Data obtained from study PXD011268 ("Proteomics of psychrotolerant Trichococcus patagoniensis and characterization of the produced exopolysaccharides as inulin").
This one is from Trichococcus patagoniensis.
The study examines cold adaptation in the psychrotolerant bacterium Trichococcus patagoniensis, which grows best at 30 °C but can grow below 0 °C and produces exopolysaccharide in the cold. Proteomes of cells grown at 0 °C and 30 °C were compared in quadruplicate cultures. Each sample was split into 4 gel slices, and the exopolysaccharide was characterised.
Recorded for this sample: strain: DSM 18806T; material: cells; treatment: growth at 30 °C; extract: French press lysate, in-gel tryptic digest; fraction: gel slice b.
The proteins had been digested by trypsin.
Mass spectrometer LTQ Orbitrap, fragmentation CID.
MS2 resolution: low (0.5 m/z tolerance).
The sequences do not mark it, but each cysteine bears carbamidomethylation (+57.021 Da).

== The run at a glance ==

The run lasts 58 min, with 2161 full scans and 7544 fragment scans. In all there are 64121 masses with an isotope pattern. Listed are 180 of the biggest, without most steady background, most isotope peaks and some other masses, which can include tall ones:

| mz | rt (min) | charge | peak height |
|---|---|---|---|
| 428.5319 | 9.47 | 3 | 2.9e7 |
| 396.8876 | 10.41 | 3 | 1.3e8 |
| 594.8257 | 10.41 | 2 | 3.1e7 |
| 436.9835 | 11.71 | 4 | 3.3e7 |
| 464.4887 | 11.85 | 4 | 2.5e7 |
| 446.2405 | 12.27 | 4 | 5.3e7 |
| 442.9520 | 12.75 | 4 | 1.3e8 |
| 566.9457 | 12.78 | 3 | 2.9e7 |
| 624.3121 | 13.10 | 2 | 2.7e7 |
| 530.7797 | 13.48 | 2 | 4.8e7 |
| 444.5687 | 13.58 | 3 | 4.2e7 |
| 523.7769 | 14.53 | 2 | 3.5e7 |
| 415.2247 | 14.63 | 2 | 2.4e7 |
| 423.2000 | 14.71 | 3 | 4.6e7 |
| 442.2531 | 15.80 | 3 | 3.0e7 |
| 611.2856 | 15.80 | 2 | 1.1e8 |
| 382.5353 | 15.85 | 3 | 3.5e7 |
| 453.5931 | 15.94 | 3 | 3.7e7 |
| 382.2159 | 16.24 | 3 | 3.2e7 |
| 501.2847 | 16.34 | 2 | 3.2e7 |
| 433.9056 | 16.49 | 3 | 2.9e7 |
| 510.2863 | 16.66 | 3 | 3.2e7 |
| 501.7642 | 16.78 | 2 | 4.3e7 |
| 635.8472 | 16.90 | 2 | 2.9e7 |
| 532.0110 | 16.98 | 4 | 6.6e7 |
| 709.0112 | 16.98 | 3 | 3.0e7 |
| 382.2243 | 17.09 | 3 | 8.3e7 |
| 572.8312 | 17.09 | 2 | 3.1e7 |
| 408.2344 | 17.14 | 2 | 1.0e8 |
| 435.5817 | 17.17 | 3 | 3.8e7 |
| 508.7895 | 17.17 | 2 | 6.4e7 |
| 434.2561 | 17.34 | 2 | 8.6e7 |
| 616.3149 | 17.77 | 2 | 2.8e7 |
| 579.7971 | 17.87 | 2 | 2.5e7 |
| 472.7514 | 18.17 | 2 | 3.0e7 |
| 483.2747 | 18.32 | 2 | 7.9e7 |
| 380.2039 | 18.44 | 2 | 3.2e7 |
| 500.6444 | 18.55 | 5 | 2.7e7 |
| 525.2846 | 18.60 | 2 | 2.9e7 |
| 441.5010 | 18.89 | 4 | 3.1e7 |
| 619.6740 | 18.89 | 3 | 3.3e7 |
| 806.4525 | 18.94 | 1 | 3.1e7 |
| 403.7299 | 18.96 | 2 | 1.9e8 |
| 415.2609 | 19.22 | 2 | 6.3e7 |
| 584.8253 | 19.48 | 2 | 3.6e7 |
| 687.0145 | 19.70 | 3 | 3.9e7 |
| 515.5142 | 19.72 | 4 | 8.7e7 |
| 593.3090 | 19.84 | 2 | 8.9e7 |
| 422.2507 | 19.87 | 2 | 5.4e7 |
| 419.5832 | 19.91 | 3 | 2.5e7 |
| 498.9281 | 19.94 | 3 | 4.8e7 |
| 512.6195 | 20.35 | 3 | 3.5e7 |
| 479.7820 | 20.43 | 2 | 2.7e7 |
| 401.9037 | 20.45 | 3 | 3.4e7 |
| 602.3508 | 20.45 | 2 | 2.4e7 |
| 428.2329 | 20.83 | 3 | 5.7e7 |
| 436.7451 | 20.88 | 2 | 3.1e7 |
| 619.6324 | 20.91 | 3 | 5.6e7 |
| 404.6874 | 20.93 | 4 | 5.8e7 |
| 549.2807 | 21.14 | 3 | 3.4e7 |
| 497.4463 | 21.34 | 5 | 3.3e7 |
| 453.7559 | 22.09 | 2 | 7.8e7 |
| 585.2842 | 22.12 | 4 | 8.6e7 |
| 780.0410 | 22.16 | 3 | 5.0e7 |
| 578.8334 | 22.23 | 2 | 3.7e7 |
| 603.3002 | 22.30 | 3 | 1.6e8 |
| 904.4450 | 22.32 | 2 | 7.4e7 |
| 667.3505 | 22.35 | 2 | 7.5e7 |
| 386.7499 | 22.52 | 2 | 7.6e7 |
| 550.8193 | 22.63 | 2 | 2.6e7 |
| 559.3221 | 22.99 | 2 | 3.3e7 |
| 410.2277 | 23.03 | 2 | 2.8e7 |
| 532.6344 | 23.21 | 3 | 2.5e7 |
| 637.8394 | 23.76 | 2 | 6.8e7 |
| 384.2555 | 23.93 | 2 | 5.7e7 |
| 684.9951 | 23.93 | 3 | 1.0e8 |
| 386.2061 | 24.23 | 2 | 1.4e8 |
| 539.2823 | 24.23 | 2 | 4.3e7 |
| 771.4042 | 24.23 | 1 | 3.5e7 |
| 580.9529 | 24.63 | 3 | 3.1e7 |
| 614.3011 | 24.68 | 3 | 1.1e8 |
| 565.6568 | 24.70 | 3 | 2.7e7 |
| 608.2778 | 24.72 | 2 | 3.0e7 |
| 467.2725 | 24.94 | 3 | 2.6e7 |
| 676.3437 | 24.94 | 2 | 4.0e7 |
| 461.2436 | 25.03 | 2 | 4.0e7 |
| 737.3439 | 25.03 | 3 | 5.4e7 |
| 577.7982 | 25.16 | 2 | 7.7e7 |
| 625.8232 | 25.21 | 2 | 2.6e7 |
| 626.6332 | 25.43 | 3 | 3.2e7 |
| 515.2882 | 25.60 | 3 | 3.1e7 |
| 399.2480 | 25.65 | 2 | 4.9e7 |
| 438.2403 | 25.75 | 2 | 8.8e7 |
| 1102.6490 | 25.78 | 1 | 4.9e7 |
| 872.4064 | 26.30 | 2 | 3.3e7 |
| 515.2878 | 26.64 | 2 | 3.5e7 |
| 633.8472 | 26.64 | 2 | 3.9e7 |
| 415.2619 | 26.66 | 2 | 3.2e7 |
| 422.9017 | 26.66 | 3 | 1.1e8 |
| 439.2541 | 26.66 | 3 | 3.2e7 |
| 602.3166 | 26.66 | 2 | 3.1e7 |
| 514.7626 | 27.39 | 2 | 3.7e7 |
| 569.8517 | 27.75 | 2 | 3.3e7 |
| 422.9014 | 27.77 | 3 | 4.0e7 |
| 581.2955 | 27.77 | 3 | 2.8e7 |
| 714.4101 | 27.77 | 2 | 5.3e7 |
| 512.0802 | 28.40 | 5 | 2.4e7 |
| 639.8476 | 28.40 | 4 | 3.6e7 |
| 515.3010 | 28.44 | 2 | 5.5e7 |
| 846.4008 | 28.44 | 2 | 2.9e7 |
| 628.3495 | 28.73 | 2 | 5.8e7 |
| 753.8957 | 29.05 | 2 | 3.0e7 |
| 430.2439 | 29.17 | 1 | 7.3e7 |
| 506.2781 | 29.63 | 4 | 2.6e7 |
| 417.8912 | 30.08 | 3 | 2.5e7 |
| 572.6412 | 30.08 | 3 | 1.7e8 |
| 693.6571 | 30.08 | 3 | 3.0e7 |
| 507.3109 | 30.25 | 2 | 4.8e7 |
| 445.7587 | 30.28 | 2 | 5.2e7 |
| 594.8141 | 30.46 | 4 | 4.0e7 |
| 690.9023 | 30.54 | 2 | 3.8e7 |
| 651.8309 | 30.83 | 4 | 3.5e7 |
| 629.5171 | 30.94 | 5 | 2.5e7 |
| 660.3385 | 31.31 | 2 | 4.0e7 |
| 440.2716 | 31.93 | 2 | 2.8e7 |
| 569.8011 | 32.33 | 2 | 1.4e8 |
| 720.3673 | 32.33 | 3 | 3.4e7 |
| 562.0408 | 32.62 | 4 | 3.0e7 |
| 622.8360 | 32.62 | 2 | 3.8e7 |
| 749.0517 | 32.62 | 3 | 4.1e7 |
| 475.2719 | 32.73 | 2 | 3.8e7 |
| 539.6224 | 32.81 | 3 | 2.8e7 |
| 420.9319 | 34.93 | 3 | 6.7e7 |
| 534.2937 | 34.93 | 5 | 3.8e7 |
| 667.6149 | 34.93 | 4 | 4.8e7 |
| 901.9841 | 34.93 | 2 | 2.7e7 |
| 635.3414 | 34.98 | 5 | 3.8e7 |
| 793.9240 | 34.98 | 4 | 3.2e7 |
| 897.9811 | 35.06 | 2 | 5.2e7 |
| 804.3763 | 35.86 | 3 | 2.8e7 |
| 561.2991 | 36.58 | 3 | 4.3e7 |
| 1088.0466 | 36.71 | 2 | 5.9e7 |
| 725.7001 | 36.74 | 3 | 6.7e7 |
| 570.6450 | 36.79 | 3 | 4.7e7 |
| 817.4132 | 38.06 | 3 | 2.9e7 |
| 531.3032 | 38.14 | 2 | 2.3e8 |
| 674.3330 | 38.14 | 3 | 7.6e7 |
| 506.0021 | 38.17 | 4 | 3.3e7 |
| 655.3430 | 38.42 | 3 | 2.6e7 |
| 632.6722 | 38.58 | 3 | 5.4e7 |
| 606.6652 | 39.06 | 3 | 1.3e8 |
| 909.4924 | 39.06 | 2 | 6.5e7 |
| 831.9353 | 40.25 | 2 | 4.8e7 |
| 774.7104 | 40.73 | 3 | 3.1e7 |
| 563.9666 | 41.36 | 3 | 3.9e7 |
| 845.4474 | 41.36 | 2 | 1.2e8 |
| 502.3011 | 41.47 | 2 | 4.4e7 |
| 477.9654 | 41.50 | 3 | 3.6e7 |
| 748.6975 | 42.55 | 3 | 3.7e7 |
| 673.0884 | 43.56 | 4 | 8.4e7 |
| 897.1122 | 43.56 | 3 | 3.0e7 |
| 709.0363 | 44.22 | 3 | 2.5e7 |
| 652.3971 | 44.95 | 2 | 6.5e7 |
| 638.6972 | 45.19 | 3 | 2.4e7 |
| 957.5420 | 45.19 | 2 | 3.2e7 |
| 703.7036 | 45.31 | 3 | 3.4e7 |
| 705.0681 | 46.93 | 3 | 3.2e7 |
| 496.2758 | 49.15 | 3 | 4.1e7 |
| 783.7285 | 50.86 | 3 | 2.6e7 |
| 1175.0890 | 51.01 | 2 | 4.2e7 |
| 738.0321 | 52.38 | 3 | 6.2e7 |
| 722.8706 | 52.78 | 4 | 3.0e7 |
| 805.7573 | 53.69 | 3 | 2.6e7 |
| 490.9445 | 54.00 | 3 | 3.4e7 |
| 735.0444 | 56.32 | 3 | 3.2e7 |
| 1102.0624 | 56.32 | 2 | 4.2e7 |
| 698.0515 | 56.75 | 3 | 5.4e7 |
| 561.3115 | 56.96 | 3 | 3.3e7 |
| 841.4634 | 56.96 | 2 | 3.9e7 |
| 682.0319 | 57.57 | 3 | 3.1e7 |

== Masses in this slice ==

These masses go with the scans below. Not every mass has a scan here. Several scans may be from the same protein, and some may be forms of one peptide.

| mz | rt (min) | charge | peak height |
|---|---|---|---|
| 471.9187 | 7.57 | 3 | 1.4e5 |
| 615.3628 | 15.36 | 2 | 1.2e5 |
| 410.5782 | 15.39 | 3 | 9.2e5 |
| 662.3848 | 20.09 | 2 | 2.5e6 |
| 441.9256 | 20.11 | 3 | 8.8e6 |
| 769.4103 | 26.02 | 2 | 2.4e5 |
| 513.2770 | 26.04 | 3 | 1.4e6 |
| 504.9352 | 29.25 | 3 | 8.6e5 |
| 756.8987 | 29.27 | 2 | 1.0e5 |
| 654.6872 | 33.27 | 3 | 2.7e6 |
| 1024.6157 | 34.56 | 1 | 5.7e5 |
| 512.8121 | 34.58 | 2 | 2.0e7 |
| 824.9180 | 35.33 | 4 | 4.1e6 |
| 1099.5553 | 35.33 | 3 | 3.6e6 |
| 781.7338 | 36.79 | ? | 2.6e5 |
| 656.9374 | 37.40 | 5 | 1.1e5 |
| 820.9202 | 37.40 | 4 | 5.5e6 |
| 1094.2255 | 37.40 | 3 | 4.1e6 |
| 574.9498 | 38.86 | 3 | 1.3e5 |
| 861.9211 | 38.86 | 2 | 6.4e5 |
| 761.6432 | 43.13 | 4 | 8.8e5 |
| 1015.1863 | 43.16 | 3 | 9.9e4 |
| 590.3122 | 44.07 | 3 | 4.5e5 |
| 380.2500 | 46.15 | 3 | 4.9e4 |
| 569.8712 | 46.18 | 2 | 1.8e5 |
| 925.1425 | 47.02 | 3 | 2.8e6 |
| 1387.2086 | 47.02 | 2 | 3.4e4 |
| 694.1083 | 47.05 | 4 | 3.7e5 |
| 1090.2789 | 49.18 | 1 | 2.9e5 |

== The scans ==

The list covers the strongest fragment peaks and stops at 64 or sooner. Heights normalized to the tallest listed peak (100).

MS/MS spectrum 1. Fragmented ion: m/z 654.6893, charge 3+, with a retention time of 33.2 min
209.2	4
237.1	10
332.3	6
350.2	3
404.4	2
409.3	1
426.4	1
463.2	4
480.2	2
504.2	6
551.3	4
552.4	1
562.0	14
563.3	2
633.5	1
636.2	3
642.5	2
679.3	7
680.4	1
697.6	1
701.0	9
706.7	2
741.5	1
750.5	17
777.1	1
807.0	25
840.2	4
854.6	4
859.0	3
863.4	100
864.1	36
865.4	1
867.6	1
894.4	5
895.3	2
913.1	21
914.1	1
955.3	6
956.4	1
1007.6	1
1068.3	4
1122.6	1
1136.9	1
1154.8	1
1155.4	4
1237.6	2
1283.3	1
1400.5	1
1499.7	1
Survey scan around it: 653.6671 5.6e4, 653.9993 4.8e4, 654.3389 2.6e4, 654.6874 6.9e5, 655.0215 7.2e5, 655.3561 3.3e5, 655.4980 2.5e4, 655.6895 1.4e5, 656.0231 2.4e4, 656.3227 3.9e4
Likeliest peptide: HVLIVYDDLSKQAAAYR (prob. 99%)
Source protein: ATP synthase subunit alpha (atpA, A0A2T5IN56)
Fragment matches:
209.2: a2+
237.1: b2+
332.3: b3-H2O+
350.2: b3+
480.2: y4+
504.2: y9++
551.3: y5+
552.4: y5+ isotope
562.0: y10++ or b5+
679.3: y6+
680.4: y6+ isotope
701.0: y12++
750.5: y13++
807.0: y14++
840.2: b7+
854.6: y15-H2O++
863.4: y15++
913.1: y16++
955.3: b8+
956.4: b8+ isotope
1068.3: b9+
1155.4: b10+
1499.7: y13+

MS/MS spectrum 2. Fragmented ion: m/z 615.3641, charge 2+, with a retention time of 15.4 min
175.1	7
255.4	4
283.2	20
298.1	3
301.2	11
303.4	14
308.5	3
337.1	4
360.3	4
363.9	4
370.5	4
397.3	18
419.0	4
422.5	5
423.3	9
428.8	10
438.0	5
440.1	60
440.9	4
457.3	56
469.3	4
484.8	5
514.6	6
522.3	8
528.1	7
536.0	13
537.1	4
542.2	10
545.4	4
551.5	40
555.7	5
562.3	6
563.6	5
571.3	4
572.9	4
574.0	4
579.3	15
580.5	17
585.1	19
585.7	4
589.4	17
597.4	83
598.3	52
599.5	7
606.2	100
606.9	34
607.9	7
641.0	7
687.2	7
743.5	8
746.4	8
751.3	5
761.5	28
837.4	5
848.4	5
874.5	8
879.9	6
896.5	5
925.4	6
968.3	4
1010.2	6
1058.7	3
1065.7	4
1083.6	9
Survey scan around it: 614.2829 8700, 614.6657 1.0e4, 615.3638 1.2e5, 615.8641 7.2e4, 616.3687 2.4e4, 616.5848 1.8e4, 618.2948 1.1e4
Likeliest peptide: ELIIGDRKTGK (prob. 95%)
Source protein: ATP synthase subunit alpha (atpA, A0A2T5IN56)
Fragment matches:
428.8: y8-H2O++
469.3: b4+
571.3: y5-H2O+
589.4: y5+
606.2: precursor-H2O++
743.5: y7-H2O+
761.5: y7+
874.5: y8+
925.4: b8+
1065.7: b10-H2O+
1083.6: b10+

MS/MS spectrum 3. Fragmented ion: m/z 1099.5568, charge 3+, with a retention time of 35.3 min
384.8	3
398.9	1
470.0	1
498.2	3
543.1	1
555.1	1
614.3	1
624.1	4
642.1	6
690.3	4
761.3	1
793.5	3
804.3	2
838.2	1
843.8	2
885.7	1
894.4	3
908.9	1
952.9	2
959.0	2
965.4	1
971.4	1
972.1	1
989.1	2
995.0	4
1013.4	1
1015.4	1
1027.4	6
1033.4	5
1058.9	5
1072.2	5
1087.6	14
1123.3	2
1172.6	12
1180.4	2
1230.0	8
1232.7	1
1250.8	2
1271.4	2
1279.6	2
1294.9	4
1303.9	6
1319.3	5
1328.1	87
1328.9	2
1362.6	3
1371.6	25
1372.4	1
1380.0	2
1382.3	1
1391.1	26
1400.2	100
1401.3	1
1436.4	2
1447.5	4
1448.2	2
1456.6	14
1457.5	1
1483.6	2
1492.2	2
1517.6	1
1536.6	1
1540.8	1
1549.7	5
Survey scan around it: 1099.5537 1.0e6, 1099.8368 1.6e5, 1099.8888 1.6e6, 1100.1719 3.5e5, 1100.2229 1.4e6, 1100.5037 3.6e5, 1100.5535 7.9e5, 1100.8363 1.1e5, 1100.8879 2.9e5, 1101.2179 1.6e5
Likeliest peptide: VVDALGSPVDGLGSIETTGTRPVENAAPGVM(ox)DR (prob. 98%)
Source protein: ATP synthase subunit alpha (atpA, A0A2T5IN56)
Fragment matches:
498.2: b5+
642.1: b7+
690.3: y6+
793.5: y15++
843.8: y16++
894.4: y17++
959.0: y18++
1033.4: y31+++
1058.9: y20++
1087.6: y21++
1172.6: y23++
1180.4: b13+
1230.0: y24++
1271.4: y12+
1303.9: b27++
1328.1: y26++
1371.6: y27++
1391.1: y28-H2O++
1400.2: y28++
1447.5: y29-H2O++
1456.6: y29++
1549.7: y31++

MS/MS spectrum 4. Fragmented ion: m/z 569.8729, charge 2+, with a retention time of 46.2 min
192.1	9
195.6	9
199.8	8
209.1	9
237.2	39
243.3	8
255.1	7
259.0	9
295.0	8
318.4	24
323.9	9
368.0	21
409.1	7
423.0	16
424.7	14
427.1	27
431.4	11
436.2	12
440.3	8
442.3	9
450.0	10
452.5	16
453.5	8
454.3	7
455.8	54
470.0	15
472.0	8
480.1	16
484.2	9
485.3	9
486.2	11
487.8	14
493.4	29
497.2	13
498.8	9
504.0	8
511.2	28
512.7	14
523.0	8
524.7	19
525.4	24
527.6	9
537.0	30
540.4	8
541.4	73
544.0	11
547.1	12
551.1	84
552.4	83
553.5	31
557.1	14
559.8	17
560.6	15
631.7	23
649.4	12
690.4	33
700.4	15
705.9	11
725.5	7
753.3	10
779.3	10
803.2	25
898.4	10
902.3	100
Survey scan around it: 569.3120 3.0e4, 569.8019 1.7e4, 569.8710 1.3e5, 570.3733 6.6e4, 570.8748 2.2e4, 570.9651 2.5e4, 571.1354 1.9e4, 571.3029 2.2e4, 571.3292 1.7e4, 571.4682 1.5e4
Likeliest peptide: HVVLGLIFLK (prob. 99%)
Source protein: site-specific DNA-methyltransferase (adenine-specific) (C8U37_10867, A0A2T5IL33)
Fragment matches:
209.1: a2+
237.2: b2+
440.3: b8++
560.6: precursor-H2O++
690.4: y6+
902.3: y8+

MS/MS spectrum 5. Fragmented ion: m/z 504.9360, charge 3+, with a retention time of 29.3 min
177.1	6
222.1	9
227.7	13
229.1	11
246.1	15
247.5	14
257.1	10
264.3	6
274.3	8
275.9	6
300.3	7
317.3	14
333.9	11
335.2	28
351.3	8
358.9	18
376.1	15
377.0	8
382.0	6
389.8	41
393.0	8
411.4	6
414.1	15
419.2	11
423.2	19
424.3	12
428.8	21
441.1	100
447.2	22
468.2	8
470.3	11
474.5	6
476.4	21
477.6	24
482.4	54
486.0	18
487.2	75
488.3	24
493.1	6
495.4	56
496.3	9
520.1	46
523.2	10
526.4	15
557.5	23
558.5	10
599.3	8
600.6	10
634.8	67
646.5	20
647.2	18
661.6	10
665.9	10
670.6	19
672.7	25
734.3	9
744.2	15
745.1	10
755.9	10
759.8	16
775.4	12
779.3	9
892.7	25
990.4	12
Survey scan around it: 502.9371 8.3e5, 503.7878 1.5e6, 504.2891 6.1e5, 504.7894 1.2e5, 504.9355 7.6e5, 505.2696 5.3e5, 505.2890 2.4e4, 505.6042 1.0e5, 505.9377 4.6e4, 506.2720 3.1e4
Likeliest peptide: NREHEILFIDAR (prob. 99%)
Source protein: site-specific DNA-methyltransferase (adenine-specific) (C8U37_10867, A0A2T5IL33)
Fragment matches:
229.1: y2-NH3+
246.1: y2+
333.9: b5++
447.2: b7++ or b11+++
474.5: y4+
520.1: b8++
557.5: y9++
634.8: b10++
734.3: y6+
779.3: b6+

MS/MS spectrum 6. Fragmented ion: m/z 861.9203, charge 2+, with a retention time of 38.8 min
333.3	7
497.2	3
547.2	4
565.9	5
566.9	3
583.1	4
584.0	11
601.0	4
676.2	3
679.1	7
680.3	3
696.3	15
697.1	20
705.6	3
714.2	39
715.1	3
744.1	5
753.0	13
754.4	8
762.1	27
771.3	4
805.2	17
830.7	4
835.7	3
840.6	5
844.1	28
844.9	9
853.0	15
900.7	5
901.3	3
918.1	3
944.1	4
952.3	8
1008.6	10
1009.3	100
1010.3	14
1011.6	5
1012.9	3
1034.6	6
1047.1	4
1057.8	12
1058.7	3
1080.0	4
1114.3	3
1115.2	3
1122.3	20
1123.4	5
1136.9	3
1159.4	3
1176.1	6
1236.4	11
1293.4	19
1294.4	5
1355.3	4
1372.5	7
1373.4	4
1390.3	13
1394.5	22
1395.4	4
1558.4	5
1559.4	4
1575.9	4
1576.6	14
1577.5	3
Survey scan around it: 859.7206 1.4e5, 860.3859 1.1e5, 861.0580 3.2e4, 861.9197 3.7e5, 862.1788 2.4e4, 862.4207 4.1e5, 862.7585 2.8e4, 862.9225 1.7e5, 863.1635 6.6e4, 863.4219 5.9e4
Likeliest peptide: AEQTGNIGFEETLWK (prob. 99%)
Source protein: site-specific DNA-methyltransferase (adenine-specific) (C8U37_10867, A0A2T5IL33)
Fragment matches:
547.2: y4+
583.1: b6-H2O+
584.0: b6-NH3+
601.0: b6+
676.2: y5+
696.3: b7-H2O+
697.1: b7-NH3+
714.2: b7+
715.1: b7+ isotope
753.0: y13-H2O++ or b8-H2O+
762.1: y13++
771.3: b8+
805.2: y6+
853.0: precursor-H2O++
901.3: b9-NH3+
918.1: b9+
952.3: y7+
1009.3: y8+
1010.3: y8+ isotope
1122.3: y9+
1123.4: y9+ isotope
1159.4: b11-NH3+
1236.4: y10+
1293.4: y11+
1294.4: y11+ isotope
1372.5: b13-H2O+
1390.3: b13+
1394.5: y12+
1395.4: y12+ isotope
1558.4: b14-H2O+
1559.4: b14-H2O+ isotope
1576.6: b14+
1577.5: b14+ isotope

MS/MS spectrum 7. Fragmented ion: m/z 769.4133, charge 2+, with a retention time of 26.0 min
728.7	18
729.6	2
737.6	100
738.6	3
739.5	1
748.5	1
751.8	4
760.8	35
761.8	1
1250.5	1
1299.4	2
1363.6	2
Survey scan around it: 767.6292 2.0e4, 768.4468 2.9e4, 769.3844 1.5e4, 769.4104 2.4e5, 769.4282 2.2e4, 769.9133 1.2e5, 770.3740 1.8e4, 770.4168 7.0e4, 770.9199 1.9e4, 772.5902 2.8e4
Likeliest peptide: QAAAYREM(ox)SLLLR (prob. 90%)
Source protein: ATP synthase subunit alpha (atpA, A0A2T5IN56)
Fragment matches:
760.8: precursor-H2O++
1363.6: b12+

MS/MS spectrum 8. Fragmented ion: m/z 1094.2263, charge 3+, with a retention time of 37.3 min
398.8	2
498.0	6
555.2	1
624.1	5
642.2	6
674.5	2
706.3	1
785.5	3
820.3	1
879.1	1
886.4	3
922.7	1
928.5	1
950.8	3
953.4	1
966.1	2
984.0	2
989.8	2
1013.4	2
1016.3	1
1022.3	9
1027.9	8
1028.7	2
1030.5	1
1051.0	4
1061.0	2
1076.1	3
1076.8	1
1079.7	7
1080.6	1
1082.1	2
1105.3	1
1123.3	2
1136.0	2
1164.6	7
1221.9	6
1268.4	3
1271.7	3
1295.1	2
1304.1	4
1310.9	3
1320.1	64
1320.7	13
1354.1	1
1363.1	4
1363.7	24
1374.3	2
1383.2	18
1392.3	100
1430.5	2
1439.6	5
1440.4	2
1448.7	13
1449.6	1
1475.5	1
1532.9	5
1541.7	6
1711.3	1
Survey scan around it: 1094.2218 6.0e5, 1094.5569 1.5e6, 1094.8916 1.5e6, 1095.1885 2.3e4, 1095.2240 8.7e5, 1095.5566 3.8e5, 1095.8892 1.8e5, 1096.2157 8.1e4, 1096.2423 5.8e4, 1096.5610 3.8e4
Relative to scan 3, this peptide measures about 15.99 Da lighter. Recurring here: that scan's b7+ and b27++. Shifted by that mass, divided by the ion's charge: scan 3's y15++ to 785.5, y17++ to 886.4, y18++ to 950.8, y20++ to 1051.0, y21++ to 1079.7.
Likeliest peptide: VVDALGSPVDGLGSIETTGTRPVENAAPGVMDR (prob. 99%)
Source protein: ATP synthase subunit alpha (atpA, A0A2T5IN56)
Fragment matches:
642.2: b7+
785.5: y15++
886.4: y17++
950.8: y18++
1022.3: y31-H2O+++
1051.0: y20++
1079.7: y21++
1164.6: y23++
1221.9: y24++
1271.7: y25++
1304.1: b27++
1320.1: y26++
1363.7: y27++
1383.2: y28-H2O++
1392.3: y28++
1448.7: y29++
1532.9: y31-H2O++
1541.7: y31++

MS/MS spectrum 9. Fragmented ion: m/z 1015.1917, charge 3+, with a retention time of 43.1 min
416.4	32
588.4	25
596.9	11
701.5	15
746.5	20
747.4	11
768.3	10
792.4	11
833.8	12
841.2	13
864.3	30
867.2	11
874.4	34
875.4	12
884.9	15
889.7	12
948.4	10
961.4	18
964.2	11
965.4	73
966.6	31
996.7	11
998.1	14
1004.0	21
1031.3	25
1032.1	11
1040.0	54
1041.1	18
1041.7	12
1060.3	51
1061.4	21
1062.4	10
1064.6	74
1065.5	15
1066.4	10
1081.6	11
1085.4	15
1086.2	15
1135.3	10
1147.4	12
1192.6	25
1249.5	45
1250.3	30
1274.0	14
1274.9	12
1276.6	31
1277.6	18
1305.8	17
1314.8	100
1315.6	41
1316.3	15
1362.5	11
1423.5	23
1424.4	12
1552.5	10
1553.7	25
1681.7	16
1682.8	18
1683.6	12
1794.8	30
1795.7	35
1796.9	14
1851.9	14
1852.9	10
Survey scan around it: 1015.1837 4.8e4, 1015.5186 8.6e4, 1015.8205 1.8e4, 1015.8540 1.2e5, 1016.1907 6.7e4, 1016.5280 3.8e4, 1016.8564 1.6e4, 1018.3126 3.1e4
Likeliest peptide: NRINTFQSVSEFEEIGKVTYIGDGIAR (prob. 99%)
Source protein: ATP synthase subunit alpha (atpA, A0A2T5IN56)
Fragment matches:
416.4: y4+
588.4: y6+
596.9: y11++
701.5: y7+
746.5: y14++ or b6+
841.2: b14++
864.3: y8+
874.4: b7+
875.4: b7+ isotope
884.9: y16++
948.4: y9-NH3+
961.4: b8+
965.4: y9+
966.6: y9+ isotope
1040.0: b18++
1060.3: b9+
1061.4: b9+ isotope
1064.6: y10+
1065.5: y10+ isotope
1081.6: b19-H2O++
1085.4: y20++
1147.4: b10+
1192.6: y11+
1249.5: y12+
1250.3: y12+ isotope
1274.0: y23++
1276.6: b11+
1277.6: b11+ isotope
1305.8: b23-H2O++
1314.8: b23++
1423.5: b12+
1424.4: b12+ isotope
1552.5: b13+
1681.7: b14+
1682.8: b14+ isotope
1794.8: b15+
1795.7: b15+ isotope
1851.9: b16+
1852.9: b16+ isotope

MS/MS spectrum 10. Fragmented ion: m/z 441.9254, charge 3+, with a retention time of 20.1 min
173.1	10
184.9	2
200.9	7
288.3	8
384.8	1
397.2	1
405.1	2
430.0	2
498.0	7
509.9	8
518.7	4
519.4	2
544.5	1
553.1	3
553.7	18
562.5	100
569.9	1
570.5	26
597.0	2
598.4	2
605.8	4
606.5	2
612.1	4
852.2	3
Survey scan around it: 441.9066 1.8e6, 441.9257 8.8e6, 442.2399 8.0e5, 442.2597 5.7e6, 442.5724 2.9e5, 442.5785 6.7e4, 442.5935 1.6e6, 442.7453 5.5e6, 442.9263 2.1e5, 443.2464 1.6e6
Likeliest peptide: TVEILKQDLHK (prob. 99%)
Source protein: ATP synthase subunit alpha (atpA, A0A2T5IN56)
Fragment matches:
173.1: a2+
498.0: y8++
553.7: y9-H2O++ or y9-NH3++
562.5: y9++
612.1: y10++

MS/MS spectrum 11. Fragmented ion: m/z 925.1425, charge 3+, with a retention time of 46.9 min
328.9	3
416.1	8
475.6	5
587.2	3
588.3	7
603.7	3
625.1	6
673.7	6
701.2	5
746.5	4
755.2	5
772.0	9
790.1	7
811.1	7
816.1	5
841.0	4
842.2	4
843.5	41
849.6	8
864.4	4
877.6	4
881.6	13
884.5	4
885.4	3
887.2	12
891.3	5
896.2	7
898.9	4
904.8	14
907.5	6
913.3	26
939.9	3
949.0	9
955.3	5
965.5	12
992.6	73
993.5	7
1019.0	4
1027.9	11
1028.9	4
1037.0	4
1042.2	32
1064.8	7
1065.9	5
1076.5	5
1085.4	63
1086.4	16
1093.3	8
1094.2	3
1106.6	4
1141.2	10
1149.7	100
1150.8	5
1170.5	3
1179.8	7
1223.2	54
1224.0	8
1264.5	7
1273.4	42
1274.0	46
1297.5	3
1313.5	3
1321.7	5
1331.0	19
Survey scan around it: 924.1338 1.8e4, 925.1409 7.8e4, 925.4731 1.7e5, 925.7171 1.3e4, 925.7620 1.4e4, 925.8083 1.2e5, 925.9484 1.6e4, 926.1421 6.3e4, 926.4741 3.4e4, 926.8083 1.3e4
Compared with scan 9, the neutral mass is about 270.15 Da lighter. Shared peaks include scan 9's y6+, y8+, y9+, y16++, y20++ and y23++. Moved by the same mass, divided by the ion's charge: that scan's b10+ to 877.6 (b8+ here), b18++ to 904.8 (b16++ here), b23++ to 1179.8 (b21++ here).
Likeliest peptide: INTFQSVSEFEEIGKVTYIGDGIAR (prob. 99%)
Source protein: ATP synthase subunit alpha (atpA, A0A2T5IN56)
Fragment matches:
587.2: b5-NH3+
588.3: y6+
746.5: y14++
811.1: y15++
849.6: y23+++
864.4: y8+
877.6: b8+
881.6: y24-H2O+++
884.5: y16++
904.8: b16++
949.0: y17++
965.5: y9+
992.6: y18++
1027.9: b18-H2O++
1037.0: b18++
1042.2: y19++
1085.4: y20++
1093.3: b19++
1149.7: y21++
1179.8: b21++
1223.2: y22++
1274.0: y23++
1331.0: y24++

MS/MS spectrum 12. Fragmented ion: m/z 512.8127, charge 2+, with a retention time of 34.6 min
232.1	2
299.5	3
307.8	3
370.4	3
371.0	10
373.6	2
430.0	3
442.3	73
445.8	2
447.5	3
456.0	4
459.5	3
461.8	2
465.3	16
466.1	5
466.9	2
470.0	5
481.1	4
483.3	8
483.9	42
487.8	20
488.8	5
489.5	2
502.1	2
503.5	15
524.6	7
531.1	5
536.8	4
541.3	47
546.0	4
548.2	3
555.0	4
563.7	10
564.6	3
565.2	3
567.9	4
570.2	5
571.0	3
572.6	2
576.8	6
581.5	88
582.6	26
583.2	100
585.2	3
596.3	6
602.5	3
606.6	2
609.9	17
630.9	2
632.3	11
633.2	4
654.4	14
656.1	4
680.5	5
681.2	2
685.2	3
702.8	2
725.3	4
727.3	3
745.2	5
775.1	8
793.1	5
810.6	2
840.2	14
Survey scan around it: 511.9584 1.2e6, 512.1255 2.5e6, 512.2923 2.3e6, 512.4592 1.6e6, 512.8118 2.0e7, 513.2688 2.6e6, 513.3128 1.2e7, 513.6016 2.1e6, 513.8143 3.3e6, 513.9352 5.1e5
Likeliest peptide: ALDALVPIGR (prob. 99%)
Source protein: ATP synthase subunit alpha (atpA, A0A2T5IN56)
Fragment matches:
232.1: y2+
371.0: b4+
442.3: y4+
483.9: b5+
503.5: precursor-H2O++
541.3: y5+
565.2: b6-H2O+
583.2: b6+
654.4: y6+
725.3: y7+
840.2: y8+

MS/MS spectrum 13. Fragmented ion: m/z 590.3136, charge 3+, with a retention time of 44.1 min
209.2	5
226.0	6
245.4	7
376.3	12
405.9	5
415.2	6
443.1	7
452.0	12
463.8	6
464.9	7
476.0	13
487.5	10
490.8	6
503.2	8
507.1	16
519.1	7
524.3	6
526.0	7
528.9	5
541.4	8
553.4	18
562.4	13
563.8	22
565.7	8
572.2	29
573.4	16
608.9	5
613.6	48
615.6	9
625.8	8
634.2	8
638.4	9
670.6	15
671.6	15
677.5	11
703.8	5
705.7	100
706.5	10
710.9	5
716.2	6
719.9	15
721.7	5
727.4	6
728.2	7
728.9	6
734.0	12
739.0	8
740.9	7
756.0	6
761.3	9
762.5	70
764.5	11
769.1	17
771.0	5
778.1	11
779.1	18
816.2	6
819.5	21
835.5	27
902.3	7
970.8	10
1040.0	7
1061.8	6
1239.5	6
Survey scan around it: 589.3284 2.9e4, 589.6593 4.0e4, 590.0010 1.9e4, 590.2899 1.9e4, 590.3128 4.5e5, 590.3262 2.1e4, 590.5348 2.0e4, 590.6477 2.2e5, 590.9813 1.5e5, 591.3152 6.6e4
Likeliest peptide: MNIGQVLELHLGM(ox)AAR (prob. 99%)
Source protein: DNA-directed RNA polymerase subunit beta (rpoB, A0A2T5IJE2)
Fragment matches:
376.3: y10+++
452.0: y12+++
490.8: b9-H2O++
507.1: y9++
563.8: y10++
613.6: y11++
634.2: y6+
677.5: y12++
705.7: y13++
762.5: y14++ or b14++
819.5: y15++

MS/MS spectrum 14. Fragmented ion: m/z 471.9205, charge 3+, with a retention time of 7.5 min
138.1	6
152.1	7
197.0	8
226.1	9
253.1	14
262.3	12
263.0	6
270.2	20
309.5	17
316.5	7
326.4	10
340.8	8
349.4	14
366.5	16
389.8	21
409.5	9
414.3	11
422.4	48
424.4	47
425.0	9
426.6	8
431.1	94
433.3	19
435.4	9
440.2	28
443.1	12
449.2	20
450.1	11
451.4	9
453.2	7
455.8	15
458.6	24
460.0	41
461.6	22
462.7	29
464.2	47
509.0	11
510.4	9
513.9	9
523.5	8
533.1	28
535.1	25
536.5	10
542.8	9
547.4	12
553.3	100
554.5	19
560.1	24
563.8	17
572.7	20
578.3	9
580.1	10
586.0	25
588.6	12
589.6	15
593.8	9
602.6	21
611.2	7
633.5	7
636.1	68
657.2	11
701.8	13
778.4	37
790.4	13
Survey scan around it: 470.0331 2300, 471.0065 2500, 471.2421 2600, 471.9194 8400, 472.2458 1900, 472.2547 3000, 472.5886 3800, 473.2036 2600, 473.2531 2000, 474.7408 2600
Likeliest peptide: LRPGEPKTADSSR (prob. 99%)
Source protein: DNA-directed RNA polymerase subunit beta (rpoB, A0A2T5IJE2)
Fragment matches:
253.1: b2-NH3+
270.2: b2+
389.8: b7++
422.4: y8-H2O++
424.4: b4+
431.1: y8++
440.2: b8++
464.2: y4+
535.1: y5+
553.3: b5+
554.5: b5+ isotope
572.7: y11++
611.2: b12-H2O++
636.1: y6+
778.4: b7+

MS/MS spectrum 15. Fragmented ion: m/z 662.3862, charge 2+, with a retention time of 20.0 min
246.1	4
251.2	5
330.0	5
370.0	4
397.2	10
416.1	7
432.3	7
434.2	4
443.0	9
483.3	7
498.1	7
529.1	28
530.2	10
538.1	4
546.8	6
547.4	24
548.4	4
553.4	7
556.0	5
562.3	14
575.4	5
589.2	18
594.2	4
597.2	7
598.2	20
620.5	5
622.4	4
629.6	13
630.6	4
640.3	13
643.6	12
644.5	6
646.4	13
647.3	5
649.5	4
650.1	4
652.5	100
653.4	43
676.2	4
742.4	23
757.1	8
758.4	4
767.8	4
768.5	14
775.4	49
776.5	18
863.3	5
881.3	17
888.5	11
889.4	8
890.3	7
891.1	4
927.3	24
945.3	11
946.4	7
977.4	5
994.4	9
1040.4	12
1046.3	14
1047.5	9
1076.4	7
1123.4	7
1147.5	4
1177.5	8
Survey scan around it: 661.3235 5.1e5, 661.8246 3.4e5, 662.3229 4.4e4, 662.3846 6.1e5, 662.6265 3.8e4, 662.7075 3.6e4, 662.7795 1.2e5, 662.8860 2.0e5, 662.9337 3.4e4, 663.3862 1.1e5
Likeliest peptide: TVEILKQDLHK (prob. 99%)
Source protein: ATP synthase subunit alpha (atpA, A0A2T5IN56)
Fragment matches:
330.0: b3+
397.2: y3+
443.0: b4+
538.1: b5-H2O+
556.0: b5+
562.3: y9++
589.2: b10++
640.3: y5+
768.5: y6+
863.3: y7-H2O+
881.3: y7+
927.3: b8+
977.4: y8-NH3+
994.4: y8+
1040.4: b9+
1123.4: y9+
1177.5: b10+

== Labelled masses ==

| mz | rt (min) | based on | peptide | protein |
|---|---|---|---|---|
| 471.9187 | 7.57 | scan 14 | LRPGEPKTADSSR | rpoB |
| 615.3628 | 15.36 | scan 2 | ELIIGDRKTGK | atpA |
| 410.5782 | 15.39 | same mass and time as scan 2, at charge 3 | ELIIGDRKTGK | atpA |
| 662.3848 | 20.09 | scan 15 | TVEILKQDLHK | atpA |
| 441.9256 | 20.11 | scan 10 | TVEILKQDLHK | atpA |
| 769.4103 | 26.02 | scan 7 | QAAAYREM(ox)SLLLR | atpA |
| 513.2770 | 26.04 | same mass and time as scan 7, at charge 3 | QAAAYREM(ox)SLLLR | atpA |
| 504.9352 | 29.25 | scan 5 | NREHEILFIDAR | site-specific DNA-methyltransferase (adenine-specific) (A0A2T5IL33) |
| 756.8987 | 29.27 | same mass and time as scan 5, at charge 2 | NREHEILFIDAR | site-specific DNA-methyltransferase (adenine-specific) (A0A2T5IL33) |
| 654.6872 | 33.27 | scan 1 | HVLIVYDDLSKQAAAYR | atpA |
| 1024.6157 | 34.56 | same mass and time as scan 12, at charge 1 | ALDALVPIGR | atpA |
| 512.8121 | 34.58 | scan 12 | ALDALVPIGR | atpA |
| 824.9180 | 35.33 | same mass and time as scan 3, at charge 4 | VVDALGSPVDGLGSIETTGTRPVENAAPGVM(ox)DR | atpA |
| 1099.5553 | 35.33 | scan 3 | VVDALGSPVDGLGSIETTGTRPVENAAPGVM(ox)DR | atpA |
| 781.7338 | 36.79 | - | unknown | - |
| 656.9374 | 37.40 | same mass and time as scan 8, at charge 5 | VVDALGSPVDGLGSIETTGTRPVENAAPGVMDR | atpA |
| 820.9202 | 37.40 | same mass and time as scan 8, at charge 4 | VVDALGSPVDGLGSIETTGTRPVENAAPGVMDR | atpA |
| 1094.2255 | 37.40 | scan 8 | VVDALGSPVDGLGSIETTGTRPVENAAPGVMDR | atpA |
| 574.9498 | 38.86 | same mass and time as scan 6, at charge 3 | AEQTGNIGFEETLWK | site-specific DNA-methyltransferase (adenine-specific) (A0A2T5IL33) |
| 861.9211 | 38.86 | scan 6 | AEQTGNIGFEETLWK | site-specific DNA-methyltransferase (adenine-specific) (A0A2T5IL33) |
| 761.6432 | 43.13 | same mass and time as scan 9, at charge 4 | NRINTFQSVSEFEEIGKVTYIGDGIAR | atpA |
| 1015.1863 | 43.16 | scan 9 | NRINTFQSVSEFEEIGKVTYIGDGIAR | atpA |
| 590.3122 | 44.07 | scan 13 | MNIGQVLELHLGM(ox)AAR | rpoB |
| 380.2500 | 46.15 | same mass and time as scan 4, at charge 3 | HVVLGLIFLK | site-specific DNA-methyltransferase (adenine-specific) (A0A2T5IL33) |
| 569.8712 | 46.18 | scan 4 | HVVLGLIFLK | site-specific DNA-methyltransferase (adenine-specific) (A0A2T5IL33) |
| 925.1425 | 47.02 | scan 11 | INTFQSVSEFEEIGKVTYIGDGIAR | atpA |
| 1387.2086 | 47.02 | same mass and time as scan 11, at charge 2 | INTFQSVSEFEEIGKVTYIGDGIAR | atpA |
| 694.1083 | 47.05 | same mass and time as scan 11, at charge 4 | INTFQSVSEFEEIGKVTYIGDGIAR | atpA |
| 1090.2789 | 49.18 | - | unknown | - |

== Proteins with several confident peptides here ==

- Scans 1, 2, 3, 7, 8, 9, 10, 11, 12 and 15: 8 peptides of ATP synthase subunit alpha (atpA, A0A2T5IN56). These scans cover residues 14-40, 107-139, 152-161, 165-175, 255-278 and 416-426 of its 503 residues.
- Scans 4, 5 and 6: 3 peptides of site-specific DNA-methyltransferase (adenine-specific) (C8U37_10867, A0A2T5IL33). These scans cover residues 2-16, 32-41 and 385-396 of its 507 residues.
- Scans 13 and 14: 2 peptides of DNA-directed RNA polymerase subunit beta (rpoB, A0A2T5IJE2). These scans cover residues 245-257 and 962-977 of its 1175 residues.